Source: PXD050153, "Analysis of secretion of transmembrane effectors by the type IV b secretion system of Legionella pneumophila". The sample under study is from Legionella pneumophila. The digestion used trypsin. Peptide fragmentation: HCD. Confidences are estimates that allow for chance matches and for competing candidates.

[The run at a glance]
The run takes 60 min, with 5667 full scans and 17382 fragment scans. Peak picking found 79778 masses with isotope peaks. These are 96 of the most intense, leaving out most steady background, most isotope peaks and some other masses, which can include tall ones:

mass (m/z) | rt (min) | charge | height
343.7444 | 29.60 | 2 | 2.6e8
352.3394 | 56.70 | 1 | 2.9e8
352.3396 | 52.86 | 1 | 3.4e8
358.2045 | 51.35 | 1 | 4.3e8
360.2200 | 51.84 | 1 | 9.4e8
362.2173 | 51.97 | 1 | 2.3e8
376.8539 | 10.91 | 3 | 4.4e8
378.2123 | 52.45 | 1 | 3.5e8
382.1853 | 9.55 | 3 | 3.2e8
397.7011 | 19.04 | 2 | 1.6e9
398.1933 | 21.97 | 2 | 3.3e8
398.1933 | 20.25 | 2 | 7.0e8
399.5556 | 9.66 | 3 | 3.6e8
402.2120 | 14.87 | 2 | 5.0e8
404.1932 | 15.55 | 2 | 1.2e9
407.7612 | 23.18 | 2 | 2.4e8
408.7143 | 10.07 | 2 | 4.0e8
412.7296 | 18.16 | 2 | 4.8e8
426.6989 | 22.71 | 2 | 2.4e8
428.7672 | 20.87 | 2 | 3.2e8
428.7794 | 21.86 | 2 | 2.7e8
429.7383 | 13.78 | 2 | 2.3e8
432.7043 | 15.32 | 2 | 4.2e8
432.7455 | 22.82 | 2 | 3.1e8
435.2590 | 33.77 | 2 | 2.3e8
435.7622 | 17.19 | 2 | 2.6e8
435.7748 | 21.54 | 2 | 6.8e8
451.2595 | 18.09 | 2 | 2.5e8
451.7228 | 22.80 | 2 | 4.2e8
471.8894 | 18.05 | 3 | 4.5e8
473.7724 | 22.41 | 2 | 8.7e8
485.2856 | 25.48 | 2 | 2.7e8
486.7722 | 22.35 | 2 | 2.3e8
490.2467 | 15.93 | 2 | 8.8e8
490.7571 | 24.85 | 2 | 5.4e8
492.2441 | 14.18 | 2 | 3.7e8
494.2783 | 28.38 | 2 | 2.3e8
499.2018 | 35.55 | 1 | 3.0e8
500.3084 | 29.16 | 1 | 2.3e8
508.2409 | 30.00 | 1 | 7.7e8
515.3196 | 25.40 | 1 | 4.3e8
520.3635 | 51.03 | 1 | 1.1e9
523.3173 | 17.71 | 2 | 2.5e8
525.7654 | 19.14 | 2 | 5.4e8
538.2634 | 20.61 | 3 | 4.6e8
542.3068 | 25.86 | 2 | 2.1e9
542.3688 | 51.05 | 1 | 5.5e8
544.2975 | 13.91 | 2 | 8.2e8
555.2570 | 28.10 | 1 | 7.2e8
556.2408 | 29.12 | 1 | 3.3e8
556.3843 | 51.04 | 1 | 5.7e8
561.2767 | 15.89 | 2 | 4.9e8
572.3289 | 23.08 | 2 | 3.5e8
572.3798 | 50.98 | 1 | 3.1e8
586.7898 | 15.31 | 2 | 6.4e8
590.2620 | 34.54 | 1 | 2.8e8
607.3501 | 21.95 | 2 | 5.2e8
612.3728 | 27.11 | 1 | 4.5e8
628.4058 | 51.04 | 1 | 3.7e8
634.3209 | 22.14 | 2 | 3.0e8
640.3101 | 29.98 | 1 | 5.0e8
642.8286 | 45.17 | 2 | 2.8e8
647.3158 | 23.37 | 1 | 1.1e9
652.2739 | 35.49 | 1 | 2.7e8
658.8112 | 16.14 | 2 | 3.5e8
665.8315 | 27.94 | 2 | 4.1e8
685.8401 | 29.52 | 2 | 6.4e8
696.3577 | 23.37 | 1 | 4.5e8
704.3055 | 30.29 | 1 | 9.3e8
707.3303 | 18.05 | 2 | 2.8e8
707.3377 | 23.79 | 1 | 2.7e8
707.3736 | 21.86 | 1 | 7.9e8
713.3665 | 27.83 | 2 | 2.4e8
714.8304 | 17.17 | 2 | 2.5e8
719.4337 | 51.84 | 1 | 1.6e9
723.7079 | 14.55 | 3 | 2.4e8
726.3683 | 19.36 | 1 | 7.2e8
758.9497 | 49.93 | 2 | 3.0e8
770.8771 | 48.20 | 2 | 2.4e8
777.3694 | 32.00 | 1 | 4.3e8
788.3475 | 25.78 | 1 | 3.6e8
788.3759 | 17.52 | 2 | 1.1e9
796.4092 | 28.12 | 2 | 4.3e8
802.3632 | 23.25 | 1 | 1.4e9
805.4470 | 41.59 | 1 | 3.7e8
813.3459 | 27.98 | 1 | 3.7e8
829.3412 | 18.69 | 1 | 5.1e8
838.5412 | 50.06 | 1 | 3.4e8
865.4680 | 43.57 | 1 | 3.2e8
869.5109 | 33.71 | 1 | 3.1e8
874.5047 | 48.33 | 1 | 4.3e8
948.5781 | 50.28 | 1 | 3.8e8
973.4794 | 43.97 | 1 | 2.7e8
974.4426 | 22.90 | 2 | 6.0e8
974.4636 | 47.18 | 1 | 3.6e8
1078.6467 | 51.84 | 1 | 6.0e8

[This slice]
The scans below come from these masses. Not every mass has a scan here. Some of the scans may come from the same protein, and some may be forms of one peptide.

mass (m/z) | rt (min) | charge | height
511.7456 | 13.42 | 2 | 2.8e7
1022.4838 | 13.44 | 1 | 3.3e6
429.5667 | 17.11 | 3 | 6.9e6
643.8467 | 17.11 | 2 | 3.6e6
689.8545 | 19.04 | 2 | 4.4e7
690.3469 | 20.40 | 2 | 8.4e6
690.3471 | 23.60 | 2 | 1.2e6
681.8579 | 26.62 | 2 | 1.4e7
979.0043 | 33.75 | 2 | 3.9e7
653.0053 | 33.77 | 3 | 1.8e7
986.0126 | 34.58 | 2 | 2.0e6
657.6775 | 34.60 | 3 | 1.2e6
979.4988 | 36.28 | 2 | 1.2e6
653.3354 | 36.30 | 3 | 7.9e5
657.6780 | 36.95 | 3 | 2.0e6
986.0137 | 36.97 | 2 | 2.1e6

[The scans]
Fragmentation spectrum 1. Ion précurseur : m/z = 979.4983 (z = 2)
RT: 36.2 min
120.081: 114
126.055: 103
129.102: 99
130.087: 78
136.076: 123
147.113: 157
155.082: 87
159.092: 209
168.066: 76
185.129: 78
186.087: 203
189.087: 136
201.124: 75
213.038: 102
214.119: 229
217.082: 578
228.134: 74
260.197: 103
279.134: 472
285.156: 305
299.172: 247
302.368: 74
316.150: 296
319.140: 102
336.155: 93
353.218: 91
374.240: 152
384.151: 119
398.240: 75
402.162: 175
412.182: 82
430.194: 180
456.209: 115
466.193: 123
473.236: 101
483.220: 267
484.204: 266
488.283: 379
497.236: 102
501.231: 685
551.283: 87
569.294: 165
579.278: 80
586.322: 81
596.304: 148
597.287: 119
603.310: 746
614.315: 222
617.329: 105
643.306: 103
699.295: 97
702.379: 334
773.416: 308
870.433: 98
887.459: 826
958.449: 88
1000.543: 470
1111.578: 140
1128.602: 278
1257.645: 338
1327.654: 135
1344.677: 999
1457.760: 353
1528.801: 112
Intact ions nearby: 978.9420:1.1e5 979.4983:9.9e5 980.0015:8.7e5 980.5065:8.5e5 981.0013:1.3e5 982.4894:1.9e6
Assignment: SEVNALSEQINAVN(deam)NNIK
Reliability: very likely
Next best: none close
Explained peaks:
| m/z | ion |
|---|---|
| 147.113 | y1 +K |
| 260.197 | y2 +I |
| 374.240 | y3 +N |
| 488.283 | y4 +N |
| 603.310 | y5 +N(deam) |
| 702.379 | y6 +V |
| 773.416 | y7 +A |
| 887.459 | y8 +N |
| 1000.543 | y9 +I |
| 1128.602 | y10 +Q |
| 1257.645 | y11 +E |
| 1344.677 | y12 +S |
| 1457.760 | y13 +L |
| 1528.801 | y14 +A |
| 217.082 | b2 +SE |
| 316.150 | b3 +V |
| 430.194 | b4 +N |
| 501.231 | b5 +A |
| 614.315 | b6 +L |
| 958.449 | b9 +SEQ |
| 129.102 | y1-18 |
| 130.087 | y1-17 |
| 870.433 | y8-17 |
| 1111.578 | y10-17 |
| 1327.654 | y12-17 |
| 412.182 | b4-18 |
| 483.220 | b5-18 |
| 484.204 | b5-17 |
| 596.304 | b6-18 |
| 597.287 | b6-17 |
| 189.087 | a2 |
| 473.236 | a5 |
| 586.322 | a6 |
| 185.129 | AL internal |
| 186.087 | NA internal |
| 201.124 | LS internal |
| 214.119 | VN internal |
| 228.134 | IN internal |
| 285.156 | VNA internal |
| 299.172 | NAL internal |
| 398.240 | VNAL internal |

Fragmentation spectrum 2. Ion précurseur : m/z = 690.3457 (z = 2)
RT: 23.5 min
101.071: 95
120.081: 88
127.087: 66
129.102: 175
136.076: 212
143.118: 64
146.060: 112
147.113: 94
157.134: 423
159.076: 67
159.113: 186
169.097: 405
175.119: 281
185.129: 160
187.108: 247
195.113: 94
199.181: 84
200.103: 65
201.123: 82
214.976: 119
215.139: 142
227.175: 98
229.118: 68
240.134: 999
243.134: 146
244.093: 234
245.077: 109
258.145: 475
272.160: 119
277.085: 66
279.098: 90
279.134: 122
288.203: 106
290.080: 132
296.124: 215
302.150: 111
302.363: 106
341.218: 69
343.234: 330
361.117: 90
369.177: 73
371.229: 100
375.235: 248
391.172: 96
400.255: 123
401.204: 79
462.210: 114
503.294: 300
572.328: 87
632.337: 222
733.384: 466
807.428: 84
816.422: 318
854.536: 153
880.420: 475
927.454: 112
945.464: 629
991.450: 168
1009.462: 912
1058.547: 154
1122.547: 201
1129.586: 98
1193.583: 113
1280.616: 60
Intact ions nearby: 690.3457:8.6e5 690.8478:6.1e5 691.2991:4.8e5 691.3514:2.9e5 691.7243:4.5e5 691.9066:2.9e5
Assignment: VSAIEM(ox)TQ(deam)QSLR
Reliability: very likely
Next best: none close
Explained peaks:
| m/z | ion |
|---|---|
| 175.119 | y1 +R |
| 288.203 | y2 +L |
| 375.235 | y3 +S |
| 503.294 | y4 +Q |
| 632.337 | y5 +Q(deam) |
| 733.384 | y6 +T |
| 880.420 | y7 +M(ox) |
| 1009.462 | y8 +E |
| 1122.547 | y9 +I |
| 1193.583 | y10 +A |
| 1280.616 | y11 +S |
| 187.108 | b2 +VS |
| 258.145 | b3 +A |
| 371.229 | b4 +I |
| 816.422 | y7-64 |
| 945.464 | y8-64 |
| 991.450 | y8-18 |
| 1058.547 | y9-64 |
| 1129.586 | y10-64 |
| 169.097 | b2-18 |
| 240.134 | b3-18 |
| 159.113 | a2 |
| 343.234 | a4 |
| 157.134 | AI-28 internal |
| 159.076 | SA internal |
| 185.129 | AI internal |
| 201.123 | SL internal |
| 215.139 | IE-28 internal |
| 243.134 | IE internal |
| 272.160 | SAI internal |
| 277.085 | EM(ox) internal |
| 401.204 | SAIE internal |
| 101.071 | immonium Q |

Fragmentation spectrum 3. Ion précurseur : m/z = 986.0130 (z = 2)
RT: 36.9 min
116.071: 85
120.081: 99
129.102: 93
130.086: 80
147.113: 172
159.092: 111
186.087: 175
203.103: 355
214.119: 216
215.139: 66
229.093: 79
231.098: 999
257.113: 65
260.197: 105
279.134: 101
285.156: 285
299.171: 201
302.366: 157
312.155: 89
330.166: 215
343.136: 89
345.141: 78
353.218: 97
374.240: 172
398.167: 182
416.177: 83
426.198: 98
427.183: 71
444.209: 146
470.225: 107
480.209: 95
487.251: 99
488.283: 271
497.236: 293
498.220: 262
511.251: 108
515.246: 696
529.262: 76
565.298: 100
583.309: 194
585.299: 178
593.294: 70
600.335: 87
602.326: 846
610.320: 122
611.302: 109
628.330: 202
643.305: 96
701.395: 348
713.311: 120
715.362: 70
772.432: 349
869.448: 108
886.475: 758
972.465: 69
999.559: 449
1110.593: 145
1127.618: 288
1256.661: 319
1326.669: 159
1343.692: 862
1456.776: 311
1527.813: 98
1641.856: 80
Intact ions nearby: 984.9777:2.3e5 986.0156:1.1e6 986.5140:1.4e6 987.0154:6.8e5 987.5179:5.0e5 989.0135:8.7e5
Relative to scan 1, this peptide measures about 13.03 Da heavier. Recurring here: that scan's y1, y2, y3 and y4.
Assignment: SE(me)VNALSEQINAVNNNIK
Reliability: very likely
Next best: none close
Explained peaks:
| m/z | ion |
|---|---|
| 147.113 | y1 +K |
| 260.197 | y2 +I |
| 374.240 | y3 +N |
| 488.283 | y4 +N |
| 602.326 | y5 +N |
| 701.395 | y6 +V |
| 772.432 | y7 +A |
| 886.475 | y8 +N |
| 999.559 | y9 +I |
| 1127.618 | y10 +Q |
| 1256.661 | y11 +E |
| 1343.692 | y12 +S |
| 1456.776 | y13 +L |
| 1527.813 | y14 +A |
| 1641.856 | y15 +N |
| 231.098 | b2 +SE(me) |
| 330.166 | b3 +V |
| 444.209 | b4 +N |
| 515.246 | b5 +A |
| 628.330 | b6 +L |
| 715.362 | b7 +S |
| 972.465 | b9 +EQ |
| 129.102 | y1-18 |
| 130.086 | y1-17 |
| 585.299 | y5-17 |
| 869.448 | y8-17 |
| 1110.593 | y10-17 |
| 1326.669 | y12-17 |
| 312.155 | b3-18 |
| 426.198 | b4-18 |
| 427.183 | b4-17 |
| 497.236 | b5-18 |
| 498.220 | b5-17 |
| 610.320 | b6-18 |
| 611.302 | b6-17 |
| 203.103 | a2 |
| 487.251 | a5 |
| 600.335 | a6 |
| 186.087 | NA internal |
| 214.119 | VN internal |
| 229.093 | NN internal |
| 285.156 | VNA internal |
| 299.171 | NAL internal |
| 343.136 | NNN internal |
| 345.141 | SEQ internal |

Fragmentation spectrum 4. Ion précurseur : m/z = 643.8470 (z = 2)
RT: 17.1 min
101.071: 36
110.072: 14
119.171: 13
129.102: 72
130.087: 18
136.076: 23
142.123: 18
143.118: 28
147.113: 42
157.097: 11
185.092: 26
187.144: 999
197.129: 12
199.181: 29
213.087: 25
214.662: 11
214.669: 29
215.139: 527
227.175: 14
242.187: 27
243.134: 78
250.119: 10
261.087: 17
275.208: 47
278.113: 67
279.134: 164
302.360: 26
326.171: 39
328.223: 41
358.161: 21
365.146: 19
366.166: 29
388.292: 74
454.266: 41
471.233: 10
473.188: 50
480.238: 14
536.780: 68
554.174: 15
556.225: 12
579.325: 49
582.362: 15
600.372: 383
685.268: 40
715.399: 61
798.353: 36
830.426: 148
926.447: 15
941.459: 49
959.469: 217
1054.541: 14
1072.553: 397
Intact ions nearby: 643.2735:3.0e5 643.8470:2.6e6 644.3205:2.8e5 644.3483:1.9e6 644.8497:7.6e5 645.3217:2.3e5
Assignment: TIIEDDPDLKK
Reliability: near certain
Next best: none close
Explained peaks:
| m/z | ion |
|---|---|
| 147.113 | y1 +K |
| 275.208 | y2 +K |
| 388.292 | y3 +L |
| 600.372 | y5 +PD |
| 715.399 | y6 +D |
| 830.426 | y7 +D |
| 959.469 | y8 +E |
| 480.238 | y8^2 |
| 1072.553 | y9 +I |
| 536.780 | y9^2 |
| 215.139 | b2 +TI |
| 328.223 | b3 +I |
| 129.102 | y1-18 |
| 130.087 | y1-17 |
| 582.362 | y5-18 |
| 941.459 | y8-18 |
| 471.233 | y8-18^2 |
| 1054.541 | y9-18 |
| 197.129 | b2-18 |
| 187.144 | a2 |
| 185.092 | DP-28 internal |
| 199.181 | II-28 internal |
| 213.087 | DP internal |
| 227.175 | II internal |
| 242.187 | LK internal |
| 243.134 | IE internal |
| 326.171 | PDL internal |
| 358.161 | IED internal |
| 454.266 | PDLK internal |
| 473.188 | IEDD internal |

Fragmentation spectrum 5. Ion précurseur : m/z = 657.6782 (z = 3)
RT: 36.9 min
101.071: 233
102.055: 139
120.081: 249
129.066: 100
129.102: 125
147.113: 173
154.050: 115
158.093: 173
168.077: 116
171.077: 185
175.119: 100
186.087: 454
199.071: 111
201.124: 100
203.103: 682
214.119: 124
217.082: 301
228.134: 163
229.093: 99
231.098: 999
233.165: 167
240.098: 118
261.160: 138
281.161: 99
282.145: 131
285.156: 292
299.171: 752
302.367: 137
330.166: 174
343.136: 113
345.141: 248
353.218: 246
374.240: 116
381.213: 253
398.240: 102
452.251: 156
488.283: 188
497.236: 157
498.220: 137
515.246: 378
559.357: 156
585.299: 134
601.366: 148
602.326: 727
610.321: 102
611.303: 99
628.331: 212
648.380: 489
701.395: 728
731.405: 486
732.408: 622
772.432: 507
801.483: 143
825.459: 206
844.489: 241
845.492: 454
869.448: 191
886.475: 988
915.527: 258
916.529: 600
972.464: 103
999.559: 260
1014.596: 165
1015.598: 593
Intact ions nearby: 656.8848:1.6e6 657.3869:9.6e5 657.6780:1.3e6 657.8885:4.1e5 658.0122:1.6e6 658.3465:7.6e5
The same neutral mass as scan 3, in a different charge state and at about the same time. The peaks in common include scan 3's y1, y3, y4, y5, y6, y7, y8 and y9.
Assignment: SE(me)VNALSEQINAVNNNIK
Reliability: very likely
Next best: none close
Explained peaks:
| m/z | ion |
|---|---|
| 147.113 | y1 +K |
| 374.240 | y3 +NI |
| 488.283 | y4 +N |
| 602.326 | y5 +N |
| 701.395 | y6 +V |
| 772.432 | y7 +A |
| 886.475 | y8 +N |
| 999.559 | y9 +I |
| 231.098 | b2 +SE(me) |
| 330.166 | b3 +V |
| 515.246 | b5 +NA |
| 628.331 | b6 +L |
| 972.464 | b9 +SEQ |
| 129.102 | y1-18 |
| 585.299 | y5-17 |
| 869.448 | y8-17 |
| 497.236 | b5-18 |
| 498.220 | b5-17 |
| 610.321 | b6-18 |
| 611.303 | b6-17 |
| 203.103 | a2 |
| 158.093 | NA-28 internal |
| 186.087 | NA internal |
| 199.071 | SE-18 internal |
| 201.124 | LS internal |
| 214.119 | VN internal |
| 217.082 | SE internal |
| 228.134 | IN internal |
| 229.093 | NN internal |
| 285.156 | VNA internal |
| 299.171 | NAL internal |
| 343.136 | NNN internal |
| 345.141 | SEQ internal |
| 398.240 | VNAL internal |
| 101.071 | immonium Q |
| 102.055 | immonium E |

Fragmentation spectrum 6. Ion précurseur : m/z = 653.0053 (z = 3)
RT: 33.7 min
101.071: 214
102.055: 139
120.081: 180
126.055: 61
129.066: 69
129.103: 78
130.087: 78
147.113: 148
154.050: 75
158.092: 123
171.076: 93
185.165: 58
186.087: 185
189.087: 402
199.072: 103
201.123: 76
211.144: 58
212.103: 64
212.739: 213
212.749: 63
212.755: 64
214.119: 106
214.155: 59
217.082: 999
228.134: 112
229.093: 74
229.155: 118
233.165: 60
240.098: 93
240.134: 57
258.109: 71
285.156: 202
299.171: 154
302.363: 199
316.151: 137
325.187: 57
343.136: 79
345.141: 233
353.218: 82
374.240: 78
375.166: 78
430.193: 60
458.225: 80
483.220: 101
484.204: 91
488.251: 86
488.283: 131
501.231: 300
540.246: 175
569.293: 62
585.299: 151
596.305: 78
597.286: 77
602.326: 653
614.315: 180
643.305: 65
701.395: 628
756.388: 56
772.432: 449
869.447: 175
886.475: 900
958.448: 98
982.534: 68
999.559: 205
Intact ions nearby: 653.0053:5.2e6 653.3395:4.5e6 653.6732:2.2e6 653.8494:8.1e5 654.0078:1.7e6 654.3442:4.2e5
Compared with scan 1, this peptide measures about 0.99 Da lighter. Shared peaks include that scan's b3, b4, b5, b6, b9, y1, y3 and y4. Shifted by that mass: that scan's y5 to 602.326, y6 to 701.395, y7 to 772.432, y8 to 886.475, y9 to 999.559.
Assignment: SEVNALSEQINAVNNNIK
Reliability: near certain
Next best: none close
Explained peaks:
| m/z | ion |
|---|---|
| 147.113 | y1 +K |
| 374.240 | y3 +NI |
| 488.283 | y4 +N |
| 602.326 | y5 +N |
| 701.395 | y6 +V |
| 772.432 | y7 +A |
| 886.475 | y8 +N |
| 999.559 | y9 +I |
| 217.082 | b2 +SE |
| 316.151 | b3 +V |
| 430.193 | b4 +N |
| 501.231 | b5 +A |
| 614.315 | b6 +L |
| 958.448 | b9 +SEQ |
| 129.103 | y1-18 |
| 130.087 | y1-17 |
| 585.299 | y5-17 |
| 869.447 | y8-17 |
| 982.534 | y9-17 |
| 199.072 | b2-18 |
| 483.220 | b5-18 |
| 484.204 | b5-17 |
| 596.305 | b6-18 |
| 597.286 | b6-17 |
| 189.087 | a2 |
| 158.092 | NA-28 internal |
| 186.087 | NA internal |
| 201.123 | LS internal |
| 214.119 | VN internal |
| 228.134 | IN internal |
| 229.093 | NN internal |
| 240.098 | EQ-18 internal |
| 258.109 | EQ internal |
| 285.156 | VNA internal |
| 299.171 | NAL internal |
| 343.136 | NNN internal |
| 345.141 | SEQ internal |
| 458.225 | LSEQ internal |
| 101.071 | immonium Q |
| 102.055 | immonium E |

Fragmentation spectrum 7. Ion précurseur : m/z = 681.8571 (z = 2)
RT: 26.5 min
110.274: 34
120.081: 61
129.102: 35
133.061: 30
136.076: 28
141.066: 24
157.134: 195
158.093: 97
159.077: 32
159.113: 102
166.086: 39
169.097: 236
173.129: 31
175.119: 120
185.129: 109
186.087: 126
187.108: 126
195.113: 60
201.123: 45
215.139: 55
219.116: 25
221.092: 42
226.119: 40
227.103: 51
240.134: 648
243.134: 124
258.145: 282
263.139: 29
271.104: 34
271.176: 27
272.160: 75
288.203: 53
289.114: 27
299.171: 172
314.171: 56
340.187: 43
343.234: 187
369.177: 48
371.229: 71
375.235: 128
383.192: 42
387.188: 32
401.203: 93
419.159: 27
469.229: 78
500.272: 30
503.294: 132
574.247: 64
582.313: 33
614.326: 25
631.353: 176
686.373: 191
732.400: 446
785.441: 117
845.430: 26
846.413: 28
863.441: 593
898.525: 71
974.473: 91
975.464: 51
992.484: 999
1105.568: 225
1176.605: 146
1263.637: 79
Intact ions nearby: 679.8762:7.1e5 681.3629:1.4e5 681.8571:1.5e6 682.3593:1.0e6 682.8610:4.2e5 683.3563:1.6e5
Compared with scan 2, the neutral mass is about 16.98 Da lighter. The peaks in common include that scan's b2, b3, b4, y1, y2, y3 and y4. Moved by the same mass: that scan's y7 to 863.441, y8 to 992.484, y9 to 1105.568, y10 to 1176.605, y11 to 1263.637.
Assignment: VSAIEMTQQSLR
Reliability: near certain
Next best: none close
Explained peaks:
| m/z | ion |
|---|---|
| 175.119 | y1 +R |
| 288.203 | y2 +L |
| 375.235 | y3 +S |
| 503.294 | y4 +Q |
| 631.353 | y5 +Q |
| 732.400 | y6 +T |
| 863.441 | y7 +M |
| 992.484 | y8 +E |
| 1105.568 | y9 +I |
| 1176.605 | y10 +A |
| 1263.637 | y11 +S |
| 187.108 | b2 +VS |
| 258.145 | b3 +A |
| 371.229 | b4 +I |
| 500.272 | b5 +E |
| 158.093 | y1-17 |
| 271.176 | y2-17 |
| 614.326 | y5-17 |
| 845.430 | y7-18 |
| 846.413 | y7-17 |
| 974.473 | y8-18 |
| 975.464 | y8-17 |
| 169.097 | b2-18 |
| 240.134 | b3-18 |
| 159.113 | a2 |
| 343.234 | a4 |
| 141.066 | SA-18 internal |
| 157.134 | AI-28 internal |
| 159.077 | SA internal |
| 173.129 | SL-28 internal |
| 185.129 | AI internal |
| 201.123 | SL internal |
| 215.139 | IE-28 internal |
| 243.134 | IE internal |
| 272.160 | SAI internal |
| 314.171 | AIE internal |
| 401.203 | SAIE internal |

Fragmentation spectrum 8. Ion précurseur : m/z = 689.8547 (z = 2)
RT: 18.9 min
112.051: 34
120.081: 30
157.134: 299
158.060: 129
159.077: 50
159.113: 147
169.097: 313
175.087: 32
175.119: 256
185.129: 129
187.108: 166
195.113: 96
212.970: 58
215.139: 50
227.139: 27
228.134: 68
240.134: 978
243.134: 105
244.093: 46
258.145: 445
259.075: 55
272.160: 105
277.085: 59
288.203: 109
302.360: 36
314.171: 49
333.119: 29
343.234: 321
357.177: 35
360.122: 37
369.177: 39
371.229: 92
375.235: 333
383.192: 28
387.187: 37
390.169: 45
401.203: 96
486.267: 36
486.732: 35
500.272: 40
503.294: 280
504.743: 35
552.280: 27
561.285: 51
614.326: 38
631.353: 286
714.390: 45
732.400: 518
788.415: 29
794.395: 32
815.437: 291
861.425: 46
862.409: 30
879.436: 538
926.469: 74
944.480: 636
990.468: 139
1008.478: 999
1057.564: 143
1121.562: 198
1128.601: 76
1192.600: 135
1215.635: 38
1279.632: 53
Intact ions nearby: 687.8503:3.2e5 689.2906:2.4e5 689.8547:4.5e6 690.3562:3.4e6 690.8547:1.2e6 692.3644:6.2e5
Relative to scan 2, the neutral mass is about 0.98 Da lighter. Recurring here: scan 2's b2, b3, b4, y1, y2, y3 and y4. Shifted by that mass: scan 2's y5 to 631.353, y6 to 732.400, y7 to 879.436, y8 to 1008.478, y9 to 1121.562.
Assignment: VSAIEM(ox)TQQSLR
Reliability: near certain
Next best: none close
Explained peaks:
| m/z | ion |
|---|---|
| 175.119 | y1 +R |
| 288.203 | y2 +L |
| 375.235 | y3 +S |
| 503.294 | y4 +Q |
| 631.353 | y5 +Q |
| 732.400 | y6 +T |
| 879.436 | y7 +M(ox) |
| 1008.478 | y8 +E |
| 504.743 | y8^2 |
| 1121.562 | y9 +I |
| 561.285 | y9^2 |
| 1192.600 | y10 +A |
| 1279.632 | y11 +S |
| 187.108 | b2 +VS |
| 258.145 | b3 +A |
| 371.229 | b4 +I |
| 500.272 | b5 +E |
| 486.267 | y4-17 |
| 614.326 | y5-17 |
| 714.390 | y6-18 |
| 815.437 | y7-64 |
| 861.425 | y7-18 |
| 862.409 | y7-17 |
| 944.480 | y8-64 |
| 990.468 | y8-18 |
| 1057.564 | y9-64 |
| 552.280 | y9-18^2 |
| 1128.601 | y10-64 |
| 1215.635 | y11-64 |
| 169.097 | b2-18 |
| 240.134 | b3-18 |
| 159.113 | a2 |
| 343.234 | a4 |
| 157.134 | AI-28 internal |
| 159.077 | SA internal |
| 185.129 | AI internal |
| 215.139 | IE-28 internal |
| 243.134 | IE internal |
| 259.075 | EM(ox)-18 internal |
| 272.160 | SAI internal |
| 277.085 | EM(ox) internal |
| 314.171 | AIE internal |
| 390.169 | IEM(ox) internal |
| 401.203 | SAIE internal |

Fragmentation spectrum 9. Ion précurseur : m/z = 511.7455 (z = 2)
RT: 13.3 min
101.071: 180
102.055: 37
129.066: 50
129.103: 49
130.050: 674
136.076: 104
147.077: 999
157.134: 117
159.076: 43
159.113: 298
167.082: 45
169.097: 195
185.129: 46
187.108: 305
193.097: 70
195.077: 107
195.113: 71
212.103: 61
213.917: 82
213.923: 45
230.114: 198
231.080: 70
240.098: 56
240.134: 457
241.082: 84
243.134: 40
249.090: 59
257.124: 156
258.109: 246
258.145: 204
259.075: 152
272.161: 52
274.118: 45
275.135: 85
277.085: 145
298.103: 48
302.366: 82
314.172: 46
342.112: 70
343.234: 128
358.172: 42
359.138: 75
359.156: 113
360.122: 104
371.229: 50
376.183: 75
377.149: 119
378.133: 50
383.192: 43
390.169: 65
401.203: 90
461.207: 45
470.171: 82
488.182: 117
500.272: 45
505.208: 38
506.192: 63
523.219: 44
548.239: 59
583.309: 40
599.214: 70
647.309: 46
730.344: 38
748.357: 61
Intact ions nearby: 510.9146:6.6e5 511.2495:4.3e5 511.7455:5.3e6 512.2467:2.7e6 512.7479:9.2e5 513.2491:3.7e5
Compared with scan 8, the neutral mass is about 356.22 Da lighter. Recurring here: that scan's b2, b3, b4 and b5. Shifted by that mass: that scan's y4 to 147.077 (y1 here), y5 to 275.135 (y2 here), y6 to 376.183 (y3 here), y7 to 523.219 (y4 here).
Assignment: VSAIEM(ox)TQQ
Reliability: near certain
Next best: none close
Explained peaks:
| m/z | ion |
|---|---|
| 147.077 | y1 +Q |
| 275.135 | y2 +Q |
| 376.183 | y3 +T |
| 523.219 | y4 +M(ox) |
| 187.108 | b2 +VS |
| 258.145 | b3 +A |
| 371.229 | b4 +I |
| 500.272 | b5 +E |
| 647.309 | b6 +M(ox) |
| 748.357 | b7 +T |
| 129.066 | y1-18 |
| 130.050 | y1-17 |
| 257.124 | y2-18 |
| 258.109 | y2-17 |
| 358.172 | y3-18 |
| 359.156 | y3-17 |
| 505.208 | y4-18 |
| 506.192 | y4-17 |
| 169.097 | b2-18 |
| 240.134 | b3-18 |
| 583.309 | b6-64 |
| 730.344 | b7-18 |
| 159.113 | a2 |
| 343.234 | a4 |
| 157.134 | AI-28 internal |
| 159.076 | SA internal |
| 185.129 | AI internal |
| 212.103 | TQ-18 internal |
| 230.114 | TQ internal |
| 231.080 | M(ox)T-18 internal |
| 243.134 | IE internal |
| 249.090 | M(ox)T internal |
| 259.075 | EM(ox)-18 internal |
| 272.161 | SAI internal |
| 277.085 | EM(ox) internal |
| 314.172 | AIE internal |
| 359.138 | M(ox)TQ-18 internal |
| 360.122 | EM(ox)T-18 internal |
| 377.149 | M(ox)TQ internal |
| 378.133 | EM(ox)T internal |
| 390.169 | IEM(ox) internal |
| 401.203 | SAIE internal |
| 461.207 | AIEM(ox) internal |
| 101.071 | immonium Q |
| 102.055 | immonium E |

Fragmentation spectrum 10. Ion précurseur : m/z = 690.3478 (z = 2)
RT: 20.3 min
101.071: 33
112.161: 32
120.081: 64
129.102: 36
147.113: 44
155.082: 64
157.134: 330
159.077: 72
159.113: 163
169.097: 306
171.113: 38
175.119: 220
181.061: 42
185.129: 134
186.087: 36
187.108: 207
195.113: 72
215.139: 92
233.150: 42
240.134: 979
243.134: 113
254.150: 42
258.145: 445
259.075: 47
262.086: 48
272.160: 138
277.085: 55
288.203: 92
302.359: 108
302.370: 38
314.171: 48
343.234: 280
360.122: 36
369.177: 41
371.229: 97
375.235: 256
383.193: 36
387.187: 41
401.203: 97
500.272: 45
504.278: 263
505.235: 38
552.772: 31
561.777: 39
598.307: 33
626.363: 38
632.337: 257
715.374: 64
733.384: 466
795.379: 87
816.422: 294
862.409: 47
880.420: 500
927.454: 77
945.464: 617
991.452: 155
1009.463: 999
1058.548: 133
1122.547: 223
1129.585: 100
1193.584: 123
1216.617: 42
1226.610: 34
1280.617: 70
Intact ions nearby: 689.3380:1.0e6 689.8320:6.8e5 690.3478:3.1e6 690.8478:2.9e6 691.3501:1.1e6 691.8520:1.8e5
Same precursor as scan 2, but 3 min earlier. A modification may sit on another residue here, which would move the fragments between the two sites. Recurring here: that scan's y3, y5, y6, y7, y8, y9, y10 and y11.
Assignment: VSAIEM(ox)TQQ(deam)SLR
Reliability: near certain
Next best: none close
Explained peaks:
| m/z | ion |
|---|---|
| 175.119 | y1 +R |
| 288.203 | y2 +L |
| 375.235 | y3 +S |
| 504.278 | y4 +Q(deam) |
| 632.337 | y5 +Q |
| 733.384 | y6 +T |
| 880.420 | y7 +M(ox) |
| 1009.463 | y8 +E |
| 505.235 | y8^2 |
| 1122.547 | y9 +I |
| 561.777 | y9^2 |
| 1193.584 | y10 +A |
| 1280.617 | y11 +S |
| 187.108 | b2 +VS |
| 258.145 | b3 +A |
| 371.229 | b4 +I |
| 500.272 | b5 +E |
| 715.374 | y6-18 |
| 816.422 | y7-64 |
| 862.409 | y7-18 |
| 945.464 | y8-64 |
| 991.452 | y8-18 |
| 1058.548 | y9-64 |
| 552.772 | y9-18^2 |
| 1129.585 | y10-64 |
| 1216.617 | y11-64 |
| 169.097 | b2-18 |
| 240.134 | b3-18 |
| 159.113 | a2 |
| 343.234 | a4 |
| 157.134 | AI-28 internal |
| 159.077 | SA internal |
| 185.129 | AI internal |
| 215.139 | IE-28 internal |
| 243.134 | IE internal |
| 254.150 | SAI-18 internal |
| 259.075 | EM(ox)-18 internal |
| 272.160 | SAI internal |
| 277.085 | EM(ox) internal |
| 314.171 | AIE internal |
| 401.203 | SAIE internal |
| 101.071 | immonium Q |

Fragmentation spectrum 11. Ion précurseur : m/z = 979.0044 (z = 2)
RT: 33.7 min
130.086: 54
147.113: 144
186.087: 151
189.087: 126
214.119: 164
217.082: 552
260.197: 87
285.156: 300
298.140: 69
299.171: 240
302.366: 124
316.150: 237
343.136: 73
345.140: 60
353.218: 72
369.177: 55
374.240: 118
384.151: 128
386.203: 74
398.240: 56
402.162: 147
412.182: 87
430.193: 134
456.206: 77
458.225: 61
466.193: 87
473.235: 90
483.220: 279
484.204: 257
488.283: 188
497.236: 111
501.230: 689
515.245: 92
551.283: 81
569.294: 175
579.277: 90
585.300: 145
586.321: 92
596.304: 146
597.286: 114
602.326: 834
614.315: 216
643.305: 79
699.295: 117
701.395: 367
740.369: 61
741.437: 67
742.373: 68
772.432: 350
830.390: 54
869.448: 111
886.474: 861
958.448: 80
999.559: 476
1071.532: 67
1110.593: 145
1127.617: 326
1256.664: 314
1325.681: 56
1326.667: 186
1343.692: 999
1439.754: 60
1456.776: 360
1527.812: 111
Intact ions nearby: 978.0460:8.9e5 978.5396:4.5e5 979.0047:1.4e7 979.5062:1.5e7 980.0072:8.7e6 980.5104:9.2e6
Same neutral mass as scan 6, in a different charge state and at about the same time. Shared peaks include that scan's y1, y3, y4, y5, y6, y7, y8 and y9.
Assignment: SEVNALSEQINAVNNNIK
Reliability: near certain
Next best: none close
Explained peaks:
| m/z | ion |
|---|---|
| 147.113 | y1 +K |
| 260.197 | y2 +I |
| 374.240 | y3 +N |
| 488.283 | y4 +N |
| 602.326 | y5 +N |
| 701.395 | y6 +V |
| 772.432 | y7 +A |
| 886.474 | y8 +N |
| 999.559 | y9 +I |
| 1127.617 | y10 +Q |
| 1256.664 | y11 +E |
| 1343.692 | y12 +S |
| 1456.776 | y13 +L |
| 1527.812 | y14 +A |
| 217.082 | b2 +SE |
| 316.150 | b3 +V |
| 430.193 | b4 +N |
| 501.230 | b5 +A |
| 614.315 | b6 +L |
| 830.390 | b8 +SE |
| 958.448 | b9 +Q |
| 1071.532 | b10 +I |
| 130.086 | y1-17 |
| 585.300 | y5-17 |
| 869.448 | y8-17 |
| 1110.593 | y10-17 |
| 1325.681 | y12-18 |
| 1326.667 | y12-17 |
| 1439.754 | y13-17 |
| 298.140 | b3-18 |
| 412.182 | b4-18 |
| 483.220 | b5-18 |
| 484.204 | b5-17 |
| 596.304 | b6-18 |
| 597.286 | b6-17 |
| 189.087 | a2 |
| 473.235 | a5 |
| 586.321 | a6 |
| 186.087 | NA internal |
| 214.119 | VN internal |
| 285.156 | VNA internal |
| 299.171 | NAL internal |
| 343.136 | NNN internal |
| 345.140 | SEQ internal |
| 386.203 | NALS internal |
| 398.240 | VNAL internal |
| 458.225 | LSEQ internal |

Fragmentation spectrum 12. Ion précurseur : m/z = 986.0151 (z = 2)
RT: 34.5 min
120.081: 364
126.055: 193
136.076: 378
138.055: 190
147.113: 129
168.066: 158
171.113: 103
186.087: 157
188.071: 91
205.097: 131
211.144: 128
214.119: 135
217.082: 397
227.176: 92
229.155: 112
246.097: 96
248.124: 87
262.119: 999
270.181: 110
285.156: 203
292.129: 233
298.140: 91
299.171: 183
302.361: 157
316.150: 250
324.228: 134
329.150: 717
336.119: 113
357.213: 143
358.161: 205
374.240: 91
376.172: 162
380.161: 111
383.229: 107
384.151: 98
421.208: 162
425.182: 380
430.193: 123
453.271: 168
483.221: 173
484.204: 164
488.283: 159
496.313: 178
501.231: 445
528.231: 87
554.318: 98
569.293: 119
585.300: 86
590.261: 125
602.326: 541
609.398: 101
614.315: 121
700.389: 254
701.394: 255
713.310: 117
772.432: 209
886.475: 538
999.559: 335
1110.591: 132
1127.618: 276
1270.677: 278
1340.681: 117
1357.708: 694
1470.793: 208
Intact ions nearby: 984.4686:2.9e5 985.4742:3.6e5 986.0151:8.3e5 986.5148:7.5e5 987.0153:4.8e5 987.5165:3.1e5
The same neutral mass as scan 5, at another charge, but 2 min earlier. A modification may sit on another residue here, which would move the fragments between the two sites. The peaks in common include that scan's y1, y3, y4, y5, y6, y7, y8 and y9.
Assignment: SEVNALSE(me)QINAVNNNIK
Reliability: very likely
Next best: none close
Explained peaks:
| m/z | ion |
|---|---|
| 147.113 | y1 +K |
| 374.240 | y3 +NI |
| 488.283 | y4 +N |
| 602.326 | y5 +N |
| 701.394 | y6 +V |
| 772.432 | y7 +A |
| 886.475 | y8 +N |
| 999.559 | y9 +I |
| 1127.618 | y10 +Q |
| 1270.677 | y11 +E(me) |
| 1357.708 | y12 +S |
| 1470.793 | y13 +L |
| 217.082 | b2 +SE |
| 316.150 | b3 +V |
| 430.193 | b4 +N |
| 501.231 | b5 +A |
| 614.315 | b6 +L |
| 357.213 | y3-17 |
| 585.300 | y5-17 |
| 1110.591 | y10-17 |
| 1340.681 | y12-17 |
| 298.140 | b3-18 |
| 483.221 | b5-18 |
| 484.204 | b5-17 |
| 171.113 | AV internal |
| 186.087 | NA internal |
| 214.119 | VN internal |
| 285.156 | VNA internal |
| 299.171 | NAL internal |

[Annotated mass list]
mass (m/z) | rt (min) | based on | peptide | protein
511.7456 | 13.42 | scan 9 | VSAIEM(ox)TQQ | dotF
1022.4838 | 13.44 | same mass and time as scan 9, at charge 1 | VSAIEM(ox)TQQ | dotF
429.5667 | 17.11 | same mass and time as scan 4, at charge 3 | TIIEDDPDLKK | dotF
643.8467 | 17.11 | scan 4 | TIIEDDPDLKK | dotF
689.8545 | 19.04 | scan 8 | VSAIEM(ox)TQQSLR | dotF
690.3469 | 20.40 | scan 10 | VSAIEM(ox)TQQ(deam)SLR | dotF
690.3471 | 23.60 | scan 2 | VSAIEM(ox)TQ(deam)QSLR | dotF
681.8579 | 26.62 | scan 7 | VSAIEMTQQSLR | dotF
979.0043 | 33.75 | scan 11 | SEVNALSEQINAVNNNIK | dotF
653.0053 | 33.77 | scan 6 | SEVNALSEQINAVNNNIK | dotF
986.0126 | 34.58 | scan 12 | SEVNALSE(me)QINAVNNNIK | dotF
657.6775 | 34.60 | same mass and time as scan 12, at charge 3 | SEVNALSE(me)QINAVNNNIK | dotF
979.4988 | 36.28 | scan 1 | SEVNALSEQINAVN(deam)NNIK | dotF
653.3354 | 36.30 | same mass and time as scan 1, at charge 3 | SEVNALSEQINAVN(deam)NNIK | dotF
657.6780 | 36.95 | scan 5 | SE(me)VNALSEQINAVNNNIK | dotF
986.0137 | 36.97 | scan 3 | SE(me)VNALSEQINAVNNNIK | dotF

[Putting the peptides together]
- Scans 1, 2, 3, 4, 5, 6, 7, 8, 9, 10, 11 and 12: 4 peptides of DotF (dotF, O54615). These scans cover residues 116-126 and 128-157 of its 269 residues.